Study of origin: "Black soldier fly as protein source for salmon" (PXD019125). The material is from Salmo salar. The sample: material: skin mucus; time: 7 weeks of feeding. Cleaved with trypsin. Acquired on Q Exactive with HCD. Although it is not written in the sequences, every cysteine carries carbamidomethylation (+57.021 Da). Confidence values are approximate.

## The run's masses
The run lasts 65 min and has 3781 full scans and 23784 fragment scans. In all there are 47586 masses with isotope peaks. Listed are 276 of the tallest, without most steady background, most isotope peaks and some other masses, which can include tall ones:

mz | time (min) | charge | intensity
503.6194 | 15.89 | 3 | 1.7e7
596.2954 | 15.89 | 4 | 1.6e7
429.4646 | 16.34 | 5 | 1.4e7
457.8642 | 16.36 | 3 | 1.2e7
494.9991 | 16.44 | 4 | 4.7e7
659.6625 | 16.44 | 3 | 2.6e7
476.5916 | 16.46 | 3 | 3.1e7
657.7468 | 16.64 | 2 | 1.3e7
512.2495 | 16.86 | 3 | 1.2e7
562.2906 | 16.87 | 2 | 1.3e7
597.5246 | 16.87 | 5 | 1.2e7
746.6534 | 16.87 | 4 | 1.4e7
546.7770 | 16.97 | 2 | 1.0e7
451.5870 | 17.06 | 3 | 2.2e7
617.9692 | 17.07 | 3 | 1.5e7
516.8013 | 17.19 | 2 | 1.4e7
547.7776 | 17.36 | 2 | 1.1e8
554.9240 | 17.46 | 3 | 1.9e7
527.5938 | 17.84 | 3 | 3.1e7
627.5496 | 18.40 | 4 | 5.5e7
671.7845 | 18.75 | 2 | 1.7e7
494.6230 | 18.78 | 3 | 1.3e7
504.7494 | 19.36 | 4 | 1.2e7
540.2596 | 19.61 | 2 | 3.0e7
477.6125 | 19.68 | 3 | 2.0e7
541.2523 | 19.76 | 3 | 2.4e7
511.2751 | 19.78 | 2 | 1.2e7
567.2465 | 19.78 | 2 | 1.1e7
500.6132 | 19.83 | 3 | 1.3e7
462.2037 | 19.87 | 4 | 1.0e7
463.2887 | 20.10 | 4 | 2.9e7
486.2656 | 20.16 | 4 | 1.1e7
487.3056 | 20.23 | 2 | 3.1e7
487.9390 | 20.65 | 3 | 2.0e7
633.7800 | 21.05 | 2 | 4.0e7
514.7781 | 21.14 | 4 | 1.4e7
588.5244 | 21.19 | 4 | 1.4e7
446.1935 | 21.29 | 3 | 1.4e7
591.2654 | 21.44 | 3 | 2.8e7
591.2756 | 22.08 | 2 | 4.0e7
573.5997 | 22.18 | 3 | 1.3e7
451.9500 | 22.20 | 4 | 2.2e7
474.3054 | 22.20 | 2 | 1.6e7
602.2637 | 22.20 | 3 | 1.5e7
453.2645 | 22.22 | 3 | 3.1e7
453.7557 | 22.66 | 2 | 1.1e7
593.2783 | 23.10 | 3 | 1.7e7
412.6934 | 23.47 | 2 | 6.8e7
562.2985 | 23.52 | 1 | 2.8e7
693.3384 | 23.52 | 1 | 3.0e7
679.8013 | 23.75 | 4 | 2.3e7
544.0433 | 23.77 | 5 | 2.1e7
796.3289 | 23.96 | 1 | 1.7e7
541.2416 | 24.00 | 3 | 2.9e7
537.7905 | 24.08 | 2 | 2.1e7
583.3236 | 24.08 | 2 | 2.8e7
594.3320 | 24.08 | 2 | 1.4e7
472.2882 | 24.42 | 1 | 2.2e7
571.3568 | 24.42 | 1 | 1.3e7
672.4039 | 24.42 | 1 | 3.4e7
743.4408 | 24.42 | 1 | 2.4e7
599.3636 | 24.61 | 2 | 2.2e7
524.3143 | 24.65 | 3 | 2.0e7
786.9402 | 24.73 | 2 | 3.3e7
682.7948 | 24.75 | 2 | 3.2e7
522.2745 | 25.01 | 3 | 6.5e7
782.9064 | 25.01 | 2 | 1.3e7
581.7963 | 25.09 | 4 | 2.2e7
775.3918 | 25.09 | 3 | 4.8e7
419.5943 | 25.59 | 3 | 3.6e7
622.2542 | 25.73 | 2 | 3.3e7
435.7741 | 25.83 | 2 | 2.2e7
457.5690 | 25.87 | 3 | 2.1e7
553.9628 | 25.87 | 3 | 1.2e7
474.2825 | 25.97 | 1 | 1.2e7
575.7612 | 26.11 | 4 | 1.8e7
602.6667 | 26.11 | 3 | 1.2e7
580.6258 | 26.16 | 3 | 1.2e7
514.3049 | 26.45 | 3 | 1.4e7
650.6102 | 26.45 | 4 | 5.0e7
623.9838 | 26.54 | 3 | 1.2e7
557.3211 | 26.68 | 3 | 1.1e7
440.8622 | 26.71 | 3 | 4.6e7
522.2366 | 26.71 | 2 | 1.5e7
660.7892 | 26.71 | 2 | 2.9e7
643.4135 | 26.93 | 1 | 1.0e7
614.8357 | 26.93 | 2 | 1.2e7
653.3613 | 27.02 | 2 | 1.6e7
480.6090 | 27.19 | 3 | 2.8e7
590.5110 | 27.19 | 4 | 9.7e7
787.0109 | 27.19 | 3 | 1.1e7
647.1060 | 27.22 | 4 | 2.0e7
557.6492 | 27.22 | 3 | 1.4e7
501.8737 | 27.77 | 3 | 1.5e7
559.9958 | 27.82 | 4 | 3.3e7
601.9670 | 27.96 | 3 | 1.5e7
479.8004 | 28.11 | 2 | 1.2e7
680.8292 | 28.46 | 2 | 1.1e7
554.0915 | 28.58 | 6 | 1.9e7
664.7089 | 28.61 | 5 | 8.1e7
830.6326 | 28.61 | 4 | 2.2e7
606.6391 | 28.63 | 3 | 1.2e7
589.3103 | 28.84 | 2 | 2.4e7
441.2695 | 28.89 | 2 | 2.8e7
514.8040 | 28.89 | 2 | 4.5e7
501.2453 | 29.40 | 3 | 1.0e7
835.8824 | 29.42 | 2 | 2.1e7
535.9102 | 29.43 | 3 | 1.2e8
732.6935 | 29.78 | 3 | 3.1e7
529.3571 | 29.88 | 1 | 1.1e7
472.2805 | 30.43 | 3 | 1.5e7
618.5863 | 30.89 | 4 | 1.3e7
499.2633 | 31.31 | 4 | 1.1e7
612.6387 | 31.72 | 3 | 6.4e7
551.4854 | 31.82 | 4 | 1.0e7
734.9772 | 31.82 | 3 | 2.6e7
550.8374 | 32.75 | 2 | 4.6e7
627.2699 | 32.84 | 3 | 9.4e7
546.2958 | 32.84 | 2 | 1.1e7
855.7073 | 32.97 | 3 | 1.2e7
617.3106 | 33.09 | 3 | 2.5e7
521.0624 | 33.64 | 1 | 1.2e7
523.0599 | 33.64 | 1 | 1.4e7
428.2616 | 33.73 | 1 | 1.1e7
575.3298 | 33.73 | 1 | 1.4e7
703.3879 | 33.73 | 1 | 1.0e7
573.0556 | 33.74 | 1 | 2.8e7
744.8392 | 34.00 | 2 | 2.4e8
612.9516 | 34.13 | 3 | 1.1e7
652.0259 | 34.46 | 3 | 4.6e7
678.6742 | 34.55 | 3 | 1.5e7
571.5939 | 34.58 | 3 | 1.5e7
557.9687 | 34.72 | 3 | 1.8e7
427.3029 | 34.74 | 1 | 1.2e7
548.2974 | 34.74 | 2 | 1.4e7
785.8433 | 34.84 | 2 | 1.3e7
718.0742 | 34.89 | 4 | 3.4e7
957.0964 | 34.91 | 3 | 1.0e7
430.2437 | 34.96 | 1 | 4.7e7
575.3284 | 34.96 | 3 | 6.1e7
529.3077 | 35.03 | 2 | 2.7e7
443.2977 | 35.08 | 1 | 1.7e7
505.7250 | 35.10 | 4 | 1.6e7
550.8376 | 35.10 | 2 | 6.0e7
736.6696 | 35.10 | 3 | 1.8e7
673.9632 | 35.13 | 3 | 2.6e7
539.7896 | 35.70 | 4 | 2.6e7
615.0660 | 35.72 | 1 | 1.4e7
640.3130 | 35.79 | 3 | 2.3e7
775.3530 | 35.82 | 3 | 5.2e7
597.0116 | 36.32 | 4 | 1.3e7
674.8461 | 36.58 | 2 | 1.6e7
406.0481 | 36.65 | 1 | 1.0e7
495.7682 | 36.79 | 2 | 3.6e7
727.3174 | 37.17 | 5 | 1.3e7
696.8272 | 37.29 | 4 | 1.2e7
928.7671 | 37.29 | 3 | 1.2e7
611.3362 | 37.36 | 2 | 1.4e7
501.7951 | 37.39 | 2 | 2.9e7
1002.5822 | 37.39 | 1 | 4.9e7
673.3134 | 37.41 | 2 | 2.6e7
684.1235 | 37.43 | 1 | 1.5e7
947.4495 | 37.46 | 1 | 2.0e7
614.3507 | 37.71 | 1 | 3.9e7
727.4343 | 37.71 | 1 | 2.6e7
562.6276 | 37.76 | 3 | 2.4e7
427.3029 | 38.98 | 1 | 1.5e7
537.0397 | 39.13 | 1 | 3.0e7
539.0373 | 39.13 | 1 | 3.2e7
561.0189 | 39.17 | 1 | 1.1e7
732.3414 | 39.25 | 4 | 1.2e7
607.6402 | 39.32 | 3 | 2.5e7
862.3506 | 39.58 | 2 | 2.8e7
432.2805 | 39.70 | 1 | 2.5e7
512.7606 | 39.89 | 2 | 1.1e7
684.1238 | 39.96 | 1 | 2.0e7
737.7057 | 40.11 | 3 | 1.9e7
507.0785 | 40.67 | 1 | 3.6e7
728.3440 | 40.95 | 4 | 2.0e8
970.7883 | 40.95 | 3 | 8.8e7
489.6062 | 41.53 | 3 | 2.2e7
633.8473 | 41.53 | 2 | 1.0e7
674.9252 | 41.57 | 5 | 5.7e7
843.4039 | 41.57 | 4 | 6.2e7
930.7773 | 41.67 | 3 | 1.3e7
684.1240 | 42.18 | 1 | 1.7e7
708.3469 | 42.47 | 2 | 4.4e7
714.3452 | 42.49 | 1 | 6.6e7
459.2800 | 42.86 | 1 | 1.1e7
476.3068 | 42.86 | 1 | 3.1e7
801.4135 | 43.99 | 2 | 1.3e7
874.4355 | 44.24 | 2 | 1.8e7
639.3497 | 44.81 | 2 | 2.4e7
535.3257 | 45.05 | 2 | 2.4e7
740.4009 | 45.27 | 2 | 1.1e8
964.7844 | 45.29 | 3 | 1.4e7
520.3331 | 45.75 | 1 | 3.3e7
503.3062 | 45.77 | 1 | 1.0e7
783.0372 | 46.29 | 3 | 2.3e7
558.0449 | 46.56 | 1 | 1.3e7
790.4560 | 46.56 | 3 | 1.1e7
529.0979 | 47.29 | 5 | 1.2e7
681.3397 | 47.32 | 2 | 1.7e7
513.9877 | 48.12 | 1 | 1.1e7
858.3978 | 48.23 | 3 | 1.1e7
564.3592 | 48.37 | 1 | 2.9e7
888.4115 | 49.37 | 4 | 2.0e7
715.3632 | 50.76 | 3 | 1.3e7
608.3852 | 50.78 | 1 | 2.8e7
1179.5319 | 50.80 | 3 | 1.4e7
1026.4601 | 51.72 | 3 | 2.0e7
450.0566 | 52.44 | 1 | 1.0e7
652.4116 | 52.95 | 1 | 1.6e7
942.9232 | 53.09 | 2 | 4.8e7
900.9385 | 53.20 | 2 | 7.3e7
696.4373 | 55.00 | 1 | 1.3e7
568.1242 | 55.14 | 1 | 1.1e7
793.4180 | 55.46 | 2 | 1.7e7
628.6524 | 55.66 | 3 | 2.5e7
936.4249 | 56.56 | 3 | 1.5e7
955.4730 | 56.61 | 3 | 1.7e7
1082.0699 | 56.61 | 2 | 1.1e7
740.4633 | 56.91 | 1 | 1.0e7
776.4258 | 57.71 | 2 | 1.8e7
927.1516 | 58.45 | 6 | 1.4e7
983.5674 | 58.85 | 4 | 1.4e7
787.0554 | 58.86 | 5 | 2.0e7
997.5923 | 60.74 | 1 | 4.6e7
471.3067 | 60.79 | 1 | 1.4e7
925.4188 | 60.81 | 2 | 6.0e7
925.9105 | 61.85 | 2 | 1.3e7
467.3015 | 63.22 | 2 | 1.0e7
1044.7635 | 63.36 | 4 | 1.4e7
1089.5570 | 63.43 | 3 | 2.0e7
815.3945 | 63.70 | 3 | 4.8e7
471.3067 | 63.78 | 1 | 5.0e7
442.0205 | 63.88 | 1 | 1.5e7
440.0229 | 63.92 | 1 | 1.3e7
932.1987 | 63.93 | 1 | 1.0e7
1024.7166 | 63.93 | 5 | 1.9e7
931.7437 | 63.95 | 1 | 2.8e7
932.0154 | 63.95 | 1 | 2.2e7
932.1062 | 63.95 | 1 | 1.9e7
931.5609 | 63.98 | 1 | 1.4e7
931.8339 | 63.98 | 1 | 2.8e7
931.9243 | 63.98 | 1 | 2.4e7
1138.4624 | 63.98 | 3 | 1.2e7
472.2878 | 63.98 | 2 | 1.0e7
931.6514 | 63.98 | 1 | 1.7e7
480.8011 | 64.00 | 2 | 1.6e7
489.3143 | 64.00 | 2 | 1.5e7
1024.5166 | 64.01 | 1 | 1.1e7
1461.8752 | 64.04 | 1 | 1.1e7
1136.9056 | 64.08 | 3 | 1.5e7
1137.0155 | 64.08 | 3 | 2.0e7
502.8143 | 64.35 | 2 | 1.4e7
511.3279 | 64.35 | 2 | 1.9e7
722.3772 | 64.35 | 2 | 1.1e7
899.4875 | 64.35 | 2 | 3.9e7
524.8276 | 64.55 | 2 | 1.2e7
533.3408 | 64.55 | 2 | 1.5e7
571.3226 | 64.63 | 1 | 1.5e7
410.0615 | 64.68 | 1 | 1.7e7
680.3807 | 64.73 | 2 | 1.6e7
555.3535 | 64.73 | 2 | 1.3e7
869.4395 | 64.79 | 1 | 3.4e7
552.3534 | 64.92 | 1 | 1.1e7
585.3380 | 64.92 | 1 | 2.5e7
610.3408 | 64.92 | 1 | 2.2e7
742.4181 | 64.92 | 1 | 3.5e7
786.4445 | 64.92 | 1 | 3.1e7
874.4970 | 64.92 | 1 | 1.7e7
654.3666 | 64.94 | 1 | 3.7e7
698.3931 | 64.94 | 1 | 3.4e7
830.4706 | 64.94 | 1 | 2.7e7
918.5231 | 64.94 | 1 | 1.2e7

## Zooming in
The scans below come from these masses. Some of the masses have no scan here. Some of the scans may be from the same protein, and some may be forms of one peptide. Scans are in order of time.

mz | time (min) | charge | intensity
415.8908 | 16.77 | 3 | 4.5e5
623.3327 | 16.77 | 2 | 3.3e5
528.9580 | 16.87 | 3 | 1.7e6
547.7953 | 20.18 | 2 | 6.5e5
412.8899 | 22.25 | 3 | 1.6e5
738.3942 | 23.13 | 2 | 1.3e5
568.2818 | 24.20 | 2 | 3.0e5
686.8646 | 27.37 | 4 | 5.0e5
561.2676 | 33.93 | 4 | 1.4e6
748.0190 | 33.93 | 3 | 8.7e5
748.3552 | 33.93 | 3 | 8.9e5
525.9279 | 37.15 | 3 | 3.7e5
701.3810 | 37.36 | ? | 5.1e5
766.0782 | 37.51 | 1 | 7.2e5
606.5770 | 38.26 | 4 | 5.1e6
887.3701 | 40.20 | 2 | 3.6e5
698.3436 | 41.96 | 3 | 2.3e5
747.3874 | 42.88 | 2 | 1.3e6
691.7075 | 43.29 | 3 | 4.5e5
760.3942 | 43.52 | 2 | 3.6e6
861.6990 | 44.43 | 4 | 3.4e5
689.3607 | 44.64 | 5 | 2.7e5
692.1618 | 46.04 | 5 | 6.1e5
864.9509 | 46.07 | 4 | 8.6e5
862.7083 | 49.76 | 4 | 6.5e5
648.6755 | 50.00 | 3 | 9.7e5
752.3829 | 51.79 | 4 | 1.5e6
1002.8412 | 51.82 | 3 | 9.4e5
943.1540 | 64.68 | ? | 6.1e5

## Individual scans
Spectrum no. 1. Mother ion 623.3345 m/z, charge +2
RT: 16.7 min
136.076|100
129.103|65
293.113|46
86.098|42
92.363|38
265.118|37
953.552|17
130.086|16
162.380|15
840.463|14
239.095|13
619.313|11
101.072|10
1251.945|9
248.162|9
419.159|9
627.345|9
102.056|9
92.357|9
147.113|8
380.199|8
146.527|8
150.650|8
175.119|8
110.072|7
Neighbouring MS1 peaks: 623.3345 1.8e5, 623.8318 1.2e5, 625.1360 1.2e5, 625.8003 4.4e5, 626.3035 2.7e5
Peptide matches:
1) YELGRPPANTK (prob. 99%)
Protein: 40S ribosomal protein S8 (LOC106596289, A0A1S3QSP3)
Peak identities: L/I immonium (86.098) | E immonium (102.056) | y1-H2O (129.103) | y1-NH3 (130.086) | Y immonium (136.076) | y1 (147.113) | y2 (248.162) | a2 (265.118) | b2 (293.113) | b5 (619.313) | y6 (627.345) | y8 (840.463) | y9 (953.552)

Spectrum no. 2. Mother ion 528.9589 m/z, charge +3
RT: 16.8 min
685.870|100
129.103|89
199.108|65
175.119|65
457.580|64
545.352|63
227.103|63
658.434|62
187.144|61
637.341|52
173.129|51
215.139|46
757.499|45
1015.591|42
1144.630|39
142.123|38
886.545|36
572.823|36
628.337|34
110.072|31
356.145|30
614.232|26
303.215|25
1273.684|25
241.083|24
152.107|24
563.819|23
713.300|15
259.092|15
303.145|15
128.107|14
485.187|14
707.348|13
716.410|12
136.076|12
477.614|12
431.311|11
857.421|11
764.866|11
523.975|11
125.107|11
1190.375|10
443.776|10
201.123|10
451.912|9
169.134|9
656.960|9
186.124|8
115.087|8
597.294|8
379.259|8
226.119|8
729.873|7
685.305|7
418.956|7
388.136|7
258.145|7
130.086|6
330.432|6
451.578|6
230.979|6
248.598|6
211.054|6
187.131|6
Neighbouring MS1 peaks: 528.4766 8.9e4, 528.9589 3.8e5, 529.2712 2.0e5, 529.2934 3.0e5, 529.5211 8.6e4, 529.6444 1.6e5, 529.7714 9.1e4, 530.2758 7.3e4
Peptide matches:
1) LTPEEEEVINKKR (prob. 99%)
Protein: 40S ribosomal protein S8 (LOC106596289, A0A1S3QSP3)
Peak identities: y1 (175.119) | a2 (187.144) | internal-TP (199.108) | b2 (215.139) | internal-PE (227.103) | internal-EE-H2O (241.083) | internal-EE (259.092) | y2 (303.215) | internal-PEE (356.145) | y6(2+) (379.259) | internal-EEE (388.136) | y3 (431.311) | y7(2+) (443.776) | y11(3+) (457.580) | internal-PEEE (485.187) | y4 (545.352) | y9-H2O(2+) (563.819) | y9(2+) (572.823) | internal-PEEEE (614.232) | y10-H2O(2+) (628.337) | y10(2+) (637.341) | y5 (658.434) | y11(2+) (685.870) | internal-PEEEEV (713.300) | y6 (757.499) | y7 (886.545) | y8 (1015.591) | y9 (1144.630) | y10 (1273.684)

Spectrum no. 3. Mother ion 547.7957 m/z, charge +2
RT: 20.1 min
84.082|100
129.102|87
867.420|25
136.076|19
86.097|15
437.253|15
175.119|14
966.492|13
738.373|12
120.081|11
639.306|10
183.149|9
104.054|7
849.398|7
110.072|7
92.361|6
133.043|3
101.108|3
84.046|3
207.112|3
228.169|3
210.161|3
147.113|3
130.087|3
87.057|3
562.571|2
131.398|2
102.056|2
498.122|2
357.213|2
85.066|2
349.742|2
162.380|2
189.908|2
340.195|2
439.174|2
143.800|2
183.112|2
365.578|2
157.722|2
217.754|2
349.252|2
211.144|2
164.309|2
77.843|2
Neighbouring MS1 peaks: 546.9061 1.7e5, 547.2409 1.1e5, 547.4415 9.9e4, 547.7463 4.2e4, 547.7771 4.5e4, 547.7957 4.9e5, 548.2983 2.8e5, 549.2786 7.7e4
Peptide matches:
1) KVEVSDYVR (prob. 99%)
Protein: peptidylprolyl isomerase (LOC106588749, A0ABM3E410)
Peak identities: E-H2O immonium (84.046) | K-NH3 immonium (84.082) | a1 (101.108) | E immonium (102.056) | Y immonium (136.076) | y1 (175.119) | b2-H2O (210.161) | b2-NH3 (211.144) | b2 (228.169) | b3 (357.213) | y3 (437.253) | y5 (639.306) | y6 (738.373) | y7-H2O (849.398) | y7 (867.420) | y8 (966.492)

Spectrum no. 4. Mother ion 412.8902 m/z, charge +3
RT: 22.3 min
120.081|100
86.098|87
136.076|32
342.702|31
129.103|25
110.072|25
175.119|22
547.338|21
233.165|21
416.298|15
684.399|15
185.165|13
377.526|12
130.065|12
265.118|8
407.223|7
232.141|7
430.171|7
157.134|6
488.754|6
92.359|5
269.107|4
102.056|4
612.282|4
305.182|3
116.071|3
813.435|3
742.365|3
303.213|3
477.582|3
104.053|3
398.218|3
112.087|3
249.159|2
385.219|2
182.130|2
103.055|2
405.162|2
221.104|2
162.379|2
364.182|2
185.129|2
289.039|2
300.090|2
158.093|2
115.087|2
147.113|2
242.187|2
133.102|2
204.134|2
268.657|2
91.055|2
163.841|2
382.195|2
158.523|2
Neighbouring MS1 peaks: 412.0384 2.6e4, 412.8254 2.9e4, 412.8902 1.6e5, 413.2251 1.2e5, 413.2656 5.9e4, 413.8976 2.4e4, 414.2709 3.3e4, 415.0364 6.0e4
Peptide matches:
1) FIYEHMIKR (prob. 99%)
Protein: Syntenin-1 (LOC106572119, A0A1S3ME41)
Peak identities: L/I immonium (86.098) | E immonium (102.056) | M immonium (104.053) | H immonium (110.072) | R-NH3 immonium (112.087) | F immonium (120.081) | Y immonium (136.076) | y1-NH3 (158.093) | y1 (175.119) | a2 (233.165) | internal-IK (242.187) | internal-HM (269.107) | y2 (303.213) | y5(2+) (342.702) | y6-H2O(2+) (398.218) | y6(2+) (407.223) | y3 (416.298) | internal-YEH (430.171) | y7(2+) (488.754) | y4 (547.338) | y5 (684.399) | y6 (813.435)

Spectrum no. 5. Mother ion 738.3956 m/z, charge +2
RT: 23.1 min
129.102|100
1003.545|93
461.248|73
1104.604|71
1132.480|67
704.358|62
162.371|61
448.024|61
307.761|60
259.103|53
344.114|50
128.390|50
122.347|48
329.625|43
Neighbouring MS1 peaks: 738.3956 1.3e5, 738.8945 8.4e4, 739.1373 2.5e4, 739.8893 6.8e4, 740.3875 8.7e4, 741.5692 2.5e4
Peptide matches:
1) SGNITSLVKDGSAAR (prob. 90%)
Protein: Syntenin-1 (LOC106572119, A0A1S3ME41)
Peak identities: b3 (259.103) | y5 (461.248) | y7 (704.358) | y10 (1003.545) | y11 (1104.604)

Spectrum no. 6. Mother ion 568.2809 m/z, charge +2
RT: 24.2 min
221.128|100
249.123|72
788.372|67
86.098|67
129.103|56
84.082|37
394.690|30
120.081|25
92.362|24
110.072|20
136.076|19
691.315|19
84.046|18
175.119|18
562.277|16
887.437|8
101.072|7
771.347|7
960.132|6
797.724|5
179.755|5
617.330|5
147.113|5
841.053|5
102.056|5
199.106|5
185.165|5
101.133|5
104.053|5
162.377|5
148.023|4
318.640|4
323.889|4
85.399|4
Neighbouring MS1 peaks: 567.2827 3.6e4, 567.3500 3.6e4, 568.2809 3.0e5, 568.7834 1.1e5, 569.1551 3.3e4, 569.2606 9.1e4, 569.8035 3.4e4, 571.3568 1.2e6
Peptide matches:
1) TFVPEQCVR (prob. 99%)
Protein: peptidylprolyl isomerase (LOC106588749, A0ABM3E410)
Peak identities: E-H2O immonium (84.046) | Q immonium (101.072) | E immonium (102.056) | F immonium (120.081) | y1 (175.119) | a2 (221.128) | b2 (249.123) | y6(2+) (394.690) | y4 (562.277) | y5 (691.315) | y6-NH3 (771.347) | y6 (788.372) | y7 (887.437)

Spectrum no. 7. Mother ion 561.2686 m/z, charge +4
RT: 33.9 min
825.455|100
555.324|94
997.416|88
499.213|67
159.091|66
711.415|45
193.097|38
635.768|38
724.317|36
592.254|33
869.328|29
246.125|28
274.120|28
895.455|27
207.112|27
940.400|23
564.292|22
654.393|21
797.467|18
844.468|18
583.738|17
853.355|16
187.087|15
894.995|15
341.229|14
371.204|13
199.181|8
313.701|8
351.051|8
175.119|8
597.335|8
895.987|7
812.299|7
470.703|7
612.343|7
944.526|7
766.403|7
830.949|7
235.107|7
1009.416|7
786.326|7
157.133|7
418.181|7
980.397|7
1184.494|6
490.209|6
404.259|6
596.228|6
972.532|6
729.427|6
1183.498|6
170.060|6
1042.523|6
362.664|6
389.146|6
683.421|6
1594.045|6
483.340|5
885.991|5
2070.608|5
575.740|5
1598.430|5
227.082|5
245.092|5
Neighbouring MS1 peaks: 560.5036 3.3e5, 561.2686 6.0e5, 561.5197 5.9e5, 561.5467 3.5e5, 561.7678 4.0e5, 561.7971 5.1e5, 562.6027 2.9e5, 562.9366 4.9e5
Peptide matches:
1) ALRVDVGNFSWGSECCTRK (prob. 99%)
Protein: 40S ribosomal protein S8 (LOC106596289, A0A1S3QSP3)
Peak identities: a2 (157.133) | W immonium (159.091) | internal-FS-CO (207.112) | internal-FS (235.107) | internal-SW-CO (246.125) | internal-SW (274.120) | b3 (341.229) | y5(2+) (362.664) | internal-RVD (371.204) | y3 (404.259) | y6-H2O(2+) (418.181) | y7(2+) (470.703) | y8-H2O(2+) (490.209) | y8(2+) (499.213) | b5 (555.324) | y4 (564.292) | y9-NH3(2+) (583.738) | y9(2+) (592.254) | y10(2+) (635.768) | b6 (654.393) | a7 (683.421) | b7 (711.415) | y5 (724.317) | y13-NH3(2+) (786.326) | a8 (797.467) | b8 (825.455) | y6 (853.355) | y7 (940.400) | a9 (944.526) | b9 (972.532) | y8-NH3 (980.397) | y8 (997.416) | b10-NH3 (1042.523) | y9 (1183.498) | y9+i (1184.494)

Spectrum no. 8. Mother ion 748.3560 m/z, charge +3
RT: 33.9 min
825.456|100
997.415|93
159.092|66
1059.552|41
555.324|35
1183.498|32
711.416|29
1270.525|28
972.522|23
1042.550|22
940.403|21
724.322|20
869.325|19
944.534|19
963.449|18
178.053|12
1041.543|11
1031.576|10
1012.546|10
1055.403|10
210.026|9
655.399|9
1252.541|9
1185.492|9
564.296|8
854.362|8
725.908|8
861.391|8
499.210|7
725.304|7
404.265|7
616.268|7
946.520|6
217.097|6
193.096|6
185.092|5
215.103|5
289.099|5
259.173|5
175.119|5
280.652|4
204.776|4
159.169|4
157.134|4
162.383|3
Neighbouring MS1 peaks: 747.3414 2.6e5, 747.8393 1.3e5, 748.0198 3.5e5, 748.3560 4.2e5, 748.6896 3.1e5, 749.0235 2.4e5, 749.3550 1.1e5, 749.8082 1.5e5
Peptide matches:
1) ALRVDVGNFSWGSECCTRK via the M+1 peak (prob. 99%)
Protein: 40S ribosomal protein S8 (LOC106596289, A0A1S3QSP3)
Peak identities: a2 (157.134) | W immonium (159.092) | internal-VD (215.103) | y3 (404.265) | y8(2+) (499.210) | b5 (555.324) | y4 (564.296) | b7 (711.416) | y5 (724.322) | b8 (825.456) | y7 (940.403) | a9 (944.534) | b9 (972.522) | y8 (997.415) | b10-H2O (1041.543) | b10-NH3 (1042.550) | b10 (1059.552) | y9 (1183.498) | y10-H2O (1252.541) | y10 (1270.525)

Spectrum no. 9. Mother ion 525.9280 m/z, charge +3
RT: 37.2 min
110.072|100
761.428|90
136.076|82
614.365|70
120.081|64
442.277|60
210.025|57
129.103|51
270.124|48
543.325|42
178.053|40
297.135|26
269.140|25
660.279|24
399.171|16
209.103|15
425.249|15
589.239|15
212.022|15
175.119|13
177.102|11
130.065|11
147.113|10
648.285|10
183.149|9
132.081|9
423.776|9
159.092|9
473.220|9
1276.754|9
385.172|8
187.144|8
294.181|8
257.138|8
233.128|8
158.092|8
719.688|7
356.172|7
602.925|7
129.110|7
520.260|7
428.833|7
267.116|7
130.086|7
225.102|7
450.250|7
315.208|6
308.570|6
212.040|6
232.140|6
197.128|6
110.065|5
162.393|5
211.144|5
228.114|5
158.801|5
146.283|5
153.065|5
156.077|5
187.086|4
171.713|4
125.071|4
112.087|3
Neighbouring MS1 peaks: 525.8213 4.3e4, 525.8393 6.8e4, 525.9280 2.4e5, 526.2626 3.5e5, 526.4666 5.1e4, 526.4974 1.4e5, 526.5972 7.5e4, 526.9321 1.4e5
Peptide matches:
1) QWYEAHFATPLGR (prob. 99%)
Protein: 40S ribosomal protein S8 (LOC106596289, A0A1S3QSP3)
Peak identities: H immonium (110.072) | R-NH3 immonium (112.087) | F immonium (120.081) | Y immonium (136.076) | y1-NH3 (158.092) | W immonium (159.092) | y1 (175.119) | internal-PL-CO (183.149) | internal-AH (209.103) | internal-PL (211.144) | y2 (232.140) | b2-H2O (297.135) | internal-AHF (356.172) | b6-H2O(2+) (399.171) | y4-NH3 (425.249) | y4 (442.277) | y5 (543.325) | b4-H2O (589.239) | y6 (614.365) | b5-H2O (660.279) | y7 (761.428)

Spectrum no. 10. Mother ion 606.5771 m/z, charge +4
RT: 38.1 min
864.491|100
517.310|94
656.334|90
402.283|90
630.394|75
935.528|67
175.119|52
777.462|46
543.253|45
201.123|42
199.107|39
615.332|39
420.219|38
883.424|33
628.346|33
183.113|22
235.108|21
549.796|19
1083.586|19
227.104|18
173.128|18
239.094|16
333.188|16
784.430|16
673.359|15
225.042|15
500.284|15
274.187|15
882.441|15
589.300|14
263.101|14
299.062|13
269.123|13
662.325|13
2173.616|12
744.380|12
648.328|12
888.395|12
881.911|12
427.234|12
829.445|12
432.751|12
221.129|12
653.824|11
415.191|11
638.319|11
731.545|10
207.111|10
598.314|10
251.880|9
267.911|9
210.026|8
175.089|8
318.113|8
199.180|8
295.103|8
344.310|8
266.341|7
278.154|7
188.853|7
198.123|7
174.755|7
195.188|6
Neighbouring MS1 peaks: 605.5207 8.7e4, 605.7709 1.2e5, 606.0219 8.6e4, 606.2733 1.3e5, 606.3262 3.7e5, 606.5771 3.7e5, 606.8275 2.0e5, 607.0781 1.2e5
Peptide matches: unidentified

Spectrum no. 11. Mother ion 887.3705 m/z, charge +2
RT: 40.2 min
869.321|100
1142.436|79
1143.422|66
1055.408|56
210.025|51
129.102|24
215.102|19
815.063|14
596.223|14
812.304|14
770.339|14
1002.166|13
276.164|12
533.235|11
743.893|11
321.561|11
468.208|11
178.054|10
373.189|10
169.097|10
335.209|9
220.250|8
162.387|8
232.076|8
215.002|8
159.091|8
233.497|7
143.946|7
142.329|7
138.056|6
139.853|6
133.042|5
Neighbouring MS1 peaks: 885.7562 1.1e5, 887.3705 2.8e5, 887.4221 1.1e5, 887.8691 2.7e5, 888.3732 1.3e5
Peptide matches:
1) VDVGNFSWGSECCTR (prob. 99%)
Protein: 40S ribosomal protein S8 (LOC106596289, A0A1S3QSP3)
Peak identities: C(cam) immonium (133.042) | W immonium (159.091) | b2 (215.102) | y2 (276.164) | b5-NH3 (468.208) | y4 (596.223) | y6 (812.304) | y7 (869.321) | y8 (1055.408) | y9 (1142.436)

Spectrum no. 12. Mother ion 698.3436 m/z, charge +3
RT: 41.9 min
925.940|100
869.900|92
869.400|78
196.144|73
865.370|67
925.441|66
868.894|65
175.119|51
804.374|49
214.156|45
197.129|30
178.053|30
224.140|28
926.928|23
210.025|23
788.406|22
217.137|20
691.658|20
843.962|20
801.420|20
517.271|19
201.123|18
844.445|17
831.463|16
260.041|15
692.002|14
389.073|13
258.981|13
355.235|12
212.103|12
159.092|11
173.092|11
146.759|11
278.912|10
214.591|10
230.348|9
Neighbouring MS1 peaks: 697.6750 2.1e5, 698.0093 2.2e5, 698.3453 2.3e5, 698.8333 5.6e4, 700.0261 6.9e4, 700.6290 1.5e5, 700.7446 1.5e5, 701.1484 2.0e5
Peptide matches:
1) QLIEGMDRALVGMCVNER via the M+2 peak (prob. 90%)
Protein: peptidylprolyl isomerase (LOC106588749, A0ABM3E410)
Peak identities: y1 (175.119) | a2 (214.156) | b2-H2O (224.140) | b3 (355.235) | y4 (517.271) | parent-NH3(3+) (692.002) | y14(2+) (804.374) | y7 (865.370) | y15(2+) (868.894) | y15(2+)+i (869.400) | y15(2+)+2i (869.900) | y16(2+) (925.441) | y16(2+)+i (925.940)

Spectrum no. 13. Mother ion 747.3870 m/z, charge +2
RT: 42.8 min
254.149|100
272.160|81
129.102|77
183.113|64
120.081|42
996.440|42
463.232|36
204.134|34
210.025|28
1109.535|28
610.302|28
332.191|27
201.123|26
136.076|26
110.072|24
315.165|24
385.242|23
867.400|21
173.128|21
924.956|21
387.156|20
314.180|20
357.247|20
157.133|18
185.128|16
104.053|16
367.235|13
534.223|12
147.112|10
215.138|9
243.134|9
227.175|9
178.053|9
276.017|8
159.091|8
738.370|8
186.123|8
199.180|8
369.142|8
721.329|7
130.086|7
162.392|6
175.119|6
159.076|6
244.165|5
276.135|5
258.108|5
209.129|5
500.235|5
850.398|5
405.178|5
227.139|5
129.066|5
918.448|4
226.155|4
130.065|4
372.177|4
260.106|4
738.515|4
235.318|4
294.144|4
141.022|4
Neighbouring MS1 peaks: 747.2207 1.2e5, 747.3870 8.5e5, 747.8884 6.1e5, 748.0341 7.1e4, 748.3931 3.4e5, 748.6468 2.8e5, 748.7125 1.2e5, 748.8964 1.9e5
Peptide matches:
1) ISALLEEQFMQGK (prob. 99%)
Protein: 40S ribosomal protein S8 (LOC106596289, A0A1S3QSP3)
Peak identities: M immonium (104.053) | F immonium (120.081) | y1-H2O (129.102) | y1-NH3 (130.086) | y1 (147.112) | internal-AL-CO (157.133) | internal-SA (159.076) | a2 (173.128) | b2-H2O (183.113) | internal-AL (185.128) | y2-H2O (186.123) | internal-LL-CO (199.180) | b2 (201.123) | y2 (204.134) | internal-LE-CO (215.138) | internal-LL (227.175) | internal-LE (243.134) | a3 (244.165) | b3-H2O (254.149) | internal-EQ (258.108) | internal-MQ (260.106) | b3 (272.160) | internal-QF (276.135) | y3-H2O (314.180) | y3-NH3 (315.165) | y3 (332.191) | a4 (357.247) | b4-H2O (367.235) | internal-LEE (372.177) | b4 (385.242) | internal-EQF (405.178) | y4 (463.232) | internal-LEEQ (500.235) | y5 (610.302) | y6-NH3 (721.329) | y6 (738.370) | y7 (867.400) | y8 (996.440) | y9 (1109.535)

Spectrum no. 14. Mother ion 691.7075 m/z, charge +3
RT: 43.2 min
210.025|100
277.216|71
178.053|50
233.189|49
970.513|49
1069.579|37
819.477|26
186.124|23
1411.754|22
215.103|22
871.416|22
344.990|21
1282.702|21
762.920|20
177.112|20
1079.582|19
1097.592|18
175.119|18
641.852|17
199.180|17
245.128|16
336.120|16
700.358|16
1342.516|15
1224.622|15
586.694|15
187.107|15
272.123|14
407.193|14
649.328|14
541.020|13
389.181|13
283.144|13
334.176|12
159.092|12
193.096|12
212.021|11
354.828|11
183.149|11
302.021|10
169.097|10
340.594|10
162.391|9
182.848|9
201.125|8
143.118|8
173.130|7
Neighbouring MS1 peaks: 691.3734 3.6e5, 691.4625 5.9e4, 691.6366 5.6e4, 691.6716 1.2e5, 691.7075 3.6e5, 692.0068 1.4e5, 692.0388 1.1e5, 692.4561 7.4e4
Peptide matches:
1) VDGYILEGKELEFYLRK via the M+1 peak (prob. 90%)
Protein: a variant or close relative of 40S ribosomal protein S8 (LOC106596289, A0A1S3QSP3)
Peak identities: a2 (187.107) | b2 (215.103) | b3 (272.123) | y10(2+) (641.852) | y12(2+) (762.920) | y13(2+) (819.477) | y8-H2O (1079.582) | y8 (1097.592) | y10 (1282.702) | y11 (1411.754)

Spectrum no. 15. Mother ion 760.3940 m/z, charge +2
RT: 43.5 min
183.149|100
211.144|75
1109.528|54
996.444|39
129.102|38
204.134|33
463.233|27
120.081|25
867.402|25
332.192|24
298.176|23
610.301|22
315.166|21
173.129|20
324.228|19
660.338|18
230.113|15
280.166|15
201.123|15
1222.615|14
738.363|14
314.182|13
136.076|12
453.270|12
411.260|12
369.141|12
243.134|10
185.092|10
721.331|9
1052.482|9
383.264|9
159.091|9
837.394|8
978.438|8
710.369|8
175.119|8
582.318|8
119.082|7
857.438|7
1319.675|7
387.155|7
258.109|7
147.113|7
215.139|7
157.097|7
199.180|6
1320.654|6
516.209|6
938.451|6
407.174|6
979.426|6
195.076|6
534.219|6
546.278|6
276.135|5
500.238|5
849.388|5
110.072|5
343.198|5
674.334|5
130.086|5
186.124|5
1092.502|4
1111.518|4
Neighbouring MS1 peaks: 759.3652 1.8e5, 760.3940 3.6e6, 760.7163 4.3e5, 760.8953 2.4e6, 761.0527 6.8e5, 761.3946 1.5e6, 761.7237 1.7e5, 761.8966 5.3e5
Peptide matches:
1) ISPLLEEQFMQGK (prob. 99%)
Protein: a variant or close relative of 40S ribosomal protein S8 (LOC106596289, A0A1S3QSP3)
Peak identities: F immonium (120.081) | y1-H2O (129.102) | y1-NH3 (130.086) | y1 (147.113) | internal-SP-CO (157.097) | a2 (173.129) | internal-PL-CO (183.149) | internal-SP (185.092) | y2-H2O (186.124) | b2 (201.123) | y2 (204.134) | internal-PL (211.144) | internal-LE-CO (215.139) | internal-EQ-CO (230.113) | internal-LE (243.134) | internal-EQ (258.109) | internal-QF (276.135) | b3-H2O (280.166) | b3 (298.176) | y3-H2O (314.182) | y3-NH3 (315.166) | internal-PLL (324.228) | y3 (332.192) | a4 (383.264) | internal-QFM (407.174) | b4 (411.260) | internal-PLLE (453.270) | y4 (463.233) | internal-LEEQ (500.238) | internal-EEQF (534.219) | y5 (610.301) | y11(2+) (660.338) | internal-PLLEEQ (710.369) | y6-NH3 (721.331) | y6 (738.363) | y7-H2O (849.388) | y7 (867.402) | y8-H2O (978.438) | y8-NH3 (979.426) | y8 (996.444) | y9-NH3 (1092.502) | y9 (1109.528) | y10 (1222.615) | y11 (1319.675)

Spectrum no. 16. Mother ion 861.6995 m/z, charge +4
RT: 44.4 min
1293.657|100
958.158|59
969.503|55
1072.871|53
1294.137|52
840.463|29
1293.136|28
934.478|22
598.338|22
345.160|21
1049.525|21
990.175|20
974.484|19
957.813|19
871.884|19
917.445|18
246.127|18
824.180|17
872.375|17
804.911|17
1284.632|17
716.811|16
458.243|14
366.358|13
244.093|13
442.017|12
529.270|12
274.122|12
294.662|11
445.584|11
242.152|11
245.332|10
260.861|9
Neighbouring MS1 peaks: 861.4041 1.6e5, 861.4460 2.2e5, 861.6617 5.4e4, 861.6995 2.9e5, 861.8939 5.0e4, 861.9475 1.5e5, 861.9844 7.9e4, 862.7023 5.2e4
Peptide matches:
1) LLACIASKPGQCGRVDGYVLEGKELEFYLR via the M+2 peak (prob. 60%)
2) none of these (prob. 40%)
Protein: 40S ribosomal protein S8 (LOC106596289, A0A1S3QSP3), if the peptide is right
Peak identities: internal-LAC (345.160) | b4 (458.243) | y4 (598.338) | y6 (840.463) | y25(3+) (957.813) | y7 (969.503) | y22-NH3(2+) (1284.632) | y22(2+) (1293.136)

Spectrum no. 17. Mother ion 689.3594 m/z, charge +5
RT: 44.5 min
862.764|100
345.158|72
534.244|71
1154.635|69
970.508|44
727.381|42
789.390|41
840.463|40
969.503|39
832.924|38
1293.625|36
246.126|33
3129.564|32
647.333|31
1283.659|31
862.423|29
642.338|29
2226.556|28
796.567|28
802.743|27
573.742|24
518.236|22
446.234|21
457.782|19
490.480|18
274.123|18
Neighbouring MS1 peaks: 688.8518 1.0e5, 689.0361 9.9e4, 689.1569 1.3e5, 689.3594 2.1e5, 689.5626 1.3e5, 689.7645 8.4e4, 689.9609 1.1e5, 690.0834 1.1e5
Peptide matches:
1) LLACIASKPGQCGRVDGYVLEGKELEFYLR via the M+1 peak (prob. 55%)
2) none of these (prob. 45%)
Protein: 40S ribosomal protein S8 (LOC106596289, A0A1S3QSP3), if the peptide is right
Peak identities: internal-LAC (345.158) | y10(2+) (642.338) | y5 (727.381) | y6 (840.463) | y22(3+) (862.423) | y22(3+)+i (862.764) | y7 (969.503) | y7+i (970.508) | y9 (1154.635) | y10 (1283.659)

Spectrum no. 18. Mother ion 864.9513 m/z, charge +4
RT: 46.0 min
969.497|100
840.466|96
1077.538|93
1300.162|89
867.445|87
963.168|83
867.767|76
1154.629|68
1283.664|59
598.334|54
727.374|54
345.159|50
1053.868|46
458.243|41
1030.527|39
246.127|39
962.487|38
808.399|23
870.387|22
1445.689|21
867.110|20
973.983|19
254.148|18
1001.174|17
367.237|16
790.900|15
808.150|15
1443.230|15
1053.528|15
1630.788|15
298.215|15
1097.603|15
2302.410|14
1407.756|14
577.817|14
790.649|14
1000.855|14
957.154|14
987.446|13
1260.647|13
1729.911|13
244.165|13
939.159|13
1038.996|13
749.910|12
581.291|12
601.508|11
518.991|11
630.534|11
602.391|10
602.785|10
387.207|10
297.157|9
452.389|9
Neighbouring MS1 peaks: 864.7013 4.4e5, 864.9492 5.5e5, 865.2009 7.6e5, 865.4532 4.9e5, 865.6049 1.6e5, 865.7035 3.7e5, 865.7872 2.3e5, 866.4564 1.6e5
Peptide matches:
1) LLACIASKPGQCGRVDGYILEGKELEFYLR via the M+1 peak (prob. 90%)
Protein: a variant or close relative of 40S ribosomal protein S8 (LOC106596289, A0A1S3QSP3)
Peak identities: b3 (298.215) | internal-LAC (345.159) | b4 (458.243) | y9(2+) (577.817) | y4 (598.334) | y5 (727.374) | y6 (840.466) | y22(3+) (867.110) | y22(3+)+i (867.445) | y25(3+) (962.487) | y7 (969.497) | b18(2+) (973.983) | b19(2+) (1030.527) | y27(3+) (1053.528) | y27(3+)+i (1053.868) | y8 (1097.603) | y9 (1154.629) | y10 (1283.664) | y22(2+) (1300.162) | y25(2+) (1443.230) | y14 (1729.911)

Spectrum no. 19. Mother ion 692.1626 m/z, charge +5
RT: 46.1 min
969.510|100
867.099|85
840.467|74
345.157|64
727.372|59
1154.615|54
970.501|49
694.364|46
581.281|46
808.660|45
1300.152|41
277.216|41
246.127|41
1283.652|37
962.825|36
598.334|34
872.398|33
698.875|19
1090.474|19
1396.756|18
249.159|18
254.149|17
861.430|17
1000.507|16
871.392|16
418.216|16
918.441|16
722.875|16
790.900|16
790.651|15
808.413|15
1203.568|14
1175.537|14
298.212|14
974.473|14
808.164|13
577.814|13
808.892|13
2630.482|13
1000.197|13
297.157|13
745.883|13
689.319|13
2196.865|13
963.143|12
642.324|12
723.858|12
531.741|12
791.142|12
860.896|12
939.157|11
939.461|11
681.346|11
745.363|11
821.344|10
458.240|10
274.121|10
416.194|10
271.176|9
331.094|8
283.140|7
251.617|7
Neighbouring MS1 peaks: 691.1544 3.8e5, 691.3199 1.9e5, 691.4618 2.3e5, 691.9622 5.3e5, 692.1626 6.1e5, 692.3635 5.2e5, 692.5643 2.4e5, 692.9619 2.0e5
Peptide matches:
1) LLACIASKPGQCGRVDGYILEGKELEFYLR via the M+1 peak (prob. 90%)
Protein: a variant or close relative of 40S ribosomal protein S8 (LOC106596289, A0A1S3QSP3)
Peak identities: internal-CI-CO (246.127) | y2-NH3 (271.176) | internal-CI (274.121) | internal-PGQ (283.140) | b3 (298.212) | internal-LAC (345.157) | internal-ACIA (416.194) | b4 (458.240) | y9(2+) (577.814) | y4 (598.334) | y10(2+) (642.324) | y11(2+) (698.875) | y5 (727.372) | y6 (840.467) | y22(3+) (867.099) | y7 (969.510) | y26(3+) (1000.197) | y9 (1154.615) | y10 (1283.652) | y22(2+) (1300.152) | y11 (1396.756)

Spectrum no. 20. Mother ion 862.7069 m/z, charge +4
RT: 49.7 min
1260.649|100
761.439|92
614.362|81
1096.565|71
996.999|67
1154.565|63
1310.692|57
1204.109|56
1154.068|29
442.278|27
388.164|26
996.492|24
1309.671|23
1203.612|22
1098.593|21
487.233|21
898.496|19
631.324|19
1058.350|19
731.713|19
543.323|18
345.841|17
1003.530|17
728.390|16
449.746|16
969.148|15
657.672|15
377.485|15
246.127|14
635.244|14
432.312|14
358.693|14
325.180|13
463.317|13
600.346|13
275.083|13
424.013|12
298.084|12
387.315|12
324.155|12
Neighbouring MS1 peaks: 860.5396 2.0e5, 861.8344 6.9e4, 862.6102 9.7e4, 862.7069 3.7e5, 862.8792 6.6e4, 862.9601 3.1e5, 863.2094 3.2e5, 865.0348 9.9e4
Peptide matches:
1) TLVKNCIVLVDSLPYRQWYEAHFATPLGR via the M+1 peak (prob. 85%)
2) none of these (prob. 15%)
Protein: 40S ribosomal protein S8 (LOC106596289, A0A1S3QSP3)
Peak identities: b6(2+) (358.693) | internal-NCI (388.164) | y4 (442.278) | y8(2+) (449.746) | internal-NCIV (487.233) | y5 (543.323) | y6 (614.362) | y11(2+) (631.324) | y7 (761.439) | y8 (898.496) | y16(2+) (996.492) | y16(2+)+i (996.999) | y18(2+) (1096.565) | y19(2+) (1154.068) | y19(2+)+i (1154.565) | y20(2+) (1203.612) | y20(2+)+i (1204.109) | y22(2+) (1309.671)

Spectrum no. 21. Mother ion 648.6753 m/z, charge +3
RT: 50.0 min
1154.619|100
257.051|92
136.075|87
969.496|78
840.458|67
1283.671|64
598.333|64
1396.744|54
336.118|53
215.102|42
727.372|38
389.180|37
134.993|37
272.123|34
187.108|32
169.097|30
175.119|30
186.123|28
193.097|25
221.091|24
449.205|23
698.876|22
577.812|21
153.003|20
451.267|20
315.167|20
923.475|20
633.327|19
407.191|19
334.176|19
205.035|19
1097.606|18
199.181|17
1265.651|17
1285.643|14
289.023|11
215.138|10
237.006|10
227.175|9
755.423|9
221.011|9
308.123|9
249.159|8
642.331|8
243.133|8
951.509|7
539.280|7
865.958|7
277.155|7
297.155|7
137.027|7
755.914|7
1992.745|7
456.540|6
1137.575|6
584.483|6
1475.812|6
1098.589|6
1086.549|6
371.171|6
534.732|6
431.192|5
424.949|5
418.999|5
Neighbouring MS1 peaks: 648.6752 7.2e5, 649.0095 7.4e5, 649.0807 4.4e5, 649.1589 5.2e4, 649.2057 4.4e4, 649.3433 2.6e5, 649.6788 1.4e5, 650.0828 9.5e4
Peptide matches:
1) VDGYILEGKELEFYLR (prob. 99%)
Protein: a variant or close relative of 40S ribosomal protein S8 (LOC106596289, A0A1S3QSP3)
Peak identities: Y immonium (136.075) | y1 (175.119) | internal-GK (186.123) | a2 (187.108) | internal-GY-CO (193.097) | internal-IL-CO (199.181) | b2 (215.102) | internal-LE-CO (215.138) | internal-GY (221.091) | internal-IL (227.175) | internal-LE (243.133) | internal-YI-CO (249.159) | b3 (272.123) | internal-YI (277.155) | internal-EGK-H2O (297.155) | internal-EGK (315.167) | internal-GYI (334.176) | internal-DGY (336.118) | internal-DGYI (449.205) | y3 (451.267) | y9(2+) (577.812) | y4 (598.333) | y10-H2O(2+) (633.327) | y10(2+) (642.331) | y11(2+) (698.876) | y5 (727.372) | y12(2+) (755.423) | y6 (840.458) | y7 (969.496) | b10-H2O (1086.549) | y8 (1097.606) | y9-NH3 (1137.575) | y9 (1154.619) | y10-H2O (1265.651) | y10 (1283.671) | y11 (1396.744)

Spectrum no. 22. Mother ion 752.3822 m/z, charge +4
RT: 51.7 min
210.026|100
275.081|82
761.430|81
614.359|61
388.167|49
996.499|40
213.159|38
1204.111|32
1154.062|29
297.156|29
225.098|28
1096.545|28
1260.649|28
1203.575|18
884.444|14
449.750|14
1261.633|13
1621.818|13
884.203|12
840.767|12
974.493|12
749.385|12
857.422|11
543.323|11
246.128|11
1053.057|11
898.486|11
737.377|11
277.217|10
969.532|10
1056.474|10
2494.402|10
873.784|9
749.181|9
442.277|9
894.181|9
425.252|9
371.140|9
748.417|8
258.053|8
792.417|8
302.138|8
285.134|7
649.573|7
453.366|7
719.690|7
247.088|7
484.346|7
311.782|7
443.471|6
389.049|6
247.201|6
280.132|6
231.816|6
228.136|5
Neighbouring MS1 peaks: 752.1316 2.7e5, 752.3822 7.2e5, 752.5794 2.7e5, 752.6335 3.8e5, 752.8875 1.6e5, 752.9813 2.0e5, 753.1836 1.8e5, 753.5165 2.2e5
Peptide matches:
1) NCIVLVDSLPYRQWYEAHFATPLGR via the M+1 peak (prob. 99%)
Protein: 40S ribosomal protein S8 (LOC106596289, A0A1S3QSP3)
Peak identities: internal-IV (213.159) | a2 (247.088) | b2-NH3 (258.053) | b2 (275.081) | internal-HF (285.134) | b3-NH3 (371.140) | b3 (388.167) | y4-NH3 (425.252) | y4 (442.277) | y8(2+) (449.750) | y5 (543.323) | y6 (614.359) | y7 (761.430) | y14-H2O(2+) (857.422) | y8 (898.486) | y9 (969.532) | y16(2+) (996.499) | y17(2+) (1053.057) | y18(2+) (1096.545) | y19(2+) (1154.062) | y11 (1261.633)

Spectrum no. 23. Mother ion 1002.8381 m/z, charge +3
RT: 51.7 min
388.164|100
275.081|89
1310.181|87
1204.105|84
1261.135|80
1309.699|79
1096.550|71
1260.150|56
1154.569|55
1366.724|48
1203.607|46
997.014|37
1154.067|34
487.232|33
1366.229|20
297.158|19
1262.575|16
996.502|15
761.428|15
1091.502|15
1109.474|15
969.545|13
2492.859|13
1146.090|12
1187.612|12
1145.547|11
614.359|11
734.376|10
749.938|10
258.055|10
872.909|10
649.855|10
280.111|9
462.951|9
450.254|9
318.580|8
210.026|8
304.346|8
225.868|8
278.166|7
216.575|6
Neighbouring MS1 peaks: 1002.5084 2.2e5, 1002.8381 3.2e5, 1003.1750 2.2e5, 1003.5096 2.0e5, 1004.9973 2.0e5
Peptide matches:
1) NCIVLVDSLPYRQWYEAHFATPLGR via the M+1 peak (prob. 90%)
Protein: 40S ribosomal protein S8 (LOC106596289, A0A1S3QSP3)
Peak identities: b2-NH3 (258.055) | b2 (275.081) | b3 (388.164) | b4 (487.232) | y6 (614.359) | y7 (761.428) | y9 (969.545) | y16(2+) (996.502) | y18(2+) (1096.550) | y19-NH3(2+) (1145.547) | y19(2+) (1154.067) | y19(2+)+i (1154.569) | y20(2+) (1203.607) | y20(2+)+i (1204.105) | y21(2+) (1260.150) | y22(2+) (1309.699) | y23(2+) (1366.229) | y23(2+)+i (1366.724)

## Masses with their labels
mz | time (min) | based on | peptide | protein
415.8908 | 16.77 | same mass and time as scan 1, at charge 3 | YELGRPPANTK | 40S ribosomal protein S8 (A0A1S3QSP3)
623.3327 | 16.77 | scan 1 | YELGRPPANTK | 40S ribosomal protein S8 (A0A1S3QSP3)
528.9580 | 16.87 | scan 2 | LTPEEEEVINKKR | 40S ribosomal protein S8 (A0A1S3QSP3)
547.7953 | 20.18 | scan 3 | KVEVSDYVR | peptidylprolyl isomerase (A0ABM3E410)
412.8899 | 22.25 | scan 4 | FIYEHMIKR | Syntenin-1 (A0A1S3ME41)
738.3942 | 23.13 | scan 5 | SGNITSLVKDGSAAR | Syntenin-1 (A0A1S3ME41)
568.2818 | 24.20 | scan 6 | TFVPEQCVR | peptidylprolyl isomerase (A0ABM3E410)
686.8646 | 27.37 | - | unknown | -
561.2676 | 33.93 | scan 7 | ALRVDVGNFSWGSECCTRK | 40S ribosomal protein S8 (A0A1S3QSP3)
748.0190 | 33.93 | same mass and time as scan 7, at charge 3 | ALRVDVGNFSWGSECCTRK | 40S ribosomal protein S8 (A0A1S3QSP3)
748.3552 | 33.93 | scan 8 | ALRVDVGNFSWGSECCTRK via the M+1 peak | 40S ribosomal protein S8 (A0A1S3QSP3)
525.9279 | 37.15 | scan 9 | QWYEAHFATPLGR | 40S ribosomal protein S8 (A0A1S3QSP3)
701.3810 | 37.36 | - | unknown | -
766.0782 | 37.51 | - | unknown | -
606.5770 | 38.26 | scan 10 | unknown | -
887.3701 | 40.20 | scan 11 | VDVGNFSWGSECCTR | 40S ribosomal protein S8 (A0A1S3QSP3)
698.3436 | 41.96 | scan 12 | QLIEGMDRALVGMCVNER via the M+2 peak | peptidylprolyl isomerase (A0ABM3E410)
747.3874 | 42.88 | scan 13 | ISALLEEQFMQGK | 40S ribosomal protein S8 (A0A1S3QSP3)
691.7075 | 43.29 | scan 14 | VDGYILEGKELEFYLRK via the M+1 peak | a variant or close relative of 40S ribosomal protein S8 (A0A1S3QSP3)
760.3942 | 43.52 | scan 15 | ISPLLEEQFMQGK | a variant or close relative of 40S ribosomal protein S8 (A0A1S3QSP3)
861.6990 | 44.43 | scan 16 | LLACIASKPGQCGRVDGYVLEGKELEFYLR via the M+2 peak (uncertain) | 40S ribosomal protein S8 (A0A1S3QSP3), if the peptide is right
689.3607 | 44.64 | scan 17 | LLACIASKPGQCGRVDGYVLEGKELEFYLR via the M+1 peak (uncertain) | 40S ribosomal protein S8 (A0A1S3QSP3), if the peptide is right
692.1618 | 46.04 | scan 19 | LLACIASKPGQCGRVDGYILEGKELEFYLR via the M+1 peak | a variant or close relative of 40S ribosomal protein S8 (A0A1S3QSP3)
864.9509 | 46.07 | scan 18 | LLACIASKPGQCGRVDGYILEGKELEFYLR via the M+1 peak | a variant or close relative of 40S ribosomal protein S8 (A0A1S3QSP3)
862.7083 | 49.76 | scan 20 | TLVKNCIVLVDSLPYRQWYEAHFATPLGR via the M+1 peak | 40S ribosomal protein S8 (A0A1S3QSP3)
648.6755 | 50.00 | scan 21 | VDGYILEGKELEFYLR | a variant or close relative of 40S ribosomal protein S8 (A0A1S3QSP3)
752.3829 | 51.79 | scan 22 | NCIVLVDSLPYRQWYEAHFATPLGR via the M+1 peak | 40S ribosomal protein S8 (A0A1S3QSP3)
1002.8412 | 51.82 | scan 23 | NCIVLVDSLPYRQWYEAHFATPLGR via the M+1 peak | 40S ribosomal protein S8 (A0A1S3QSP3)
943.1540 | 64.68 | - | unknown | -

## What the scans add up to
- Scans 1, 2, 7, 8, 9, 11, 13, 14, 15, 18, 19, 20, 21, 22 and 23: 12 peptides of 40S ribosomal protein S8 (LOC106596289, A0A1S3QSP3) or of its close relatives. Scans 16 and 17 may belong here too.
- Scans 3, 6 and 12: 3 peptides of peptidylprolyl isomerase (LOC106588749, A0ABM3E410). These scans cover residues 35-43, 83-100 and 156-164 of its 565 residues.
- Scans 4 and 5: 2 peptides of Syntenin-1 (LOC106572119, A0A1S3ME41). These scans cover residues 218-232 and 276-284 of its 301 residues.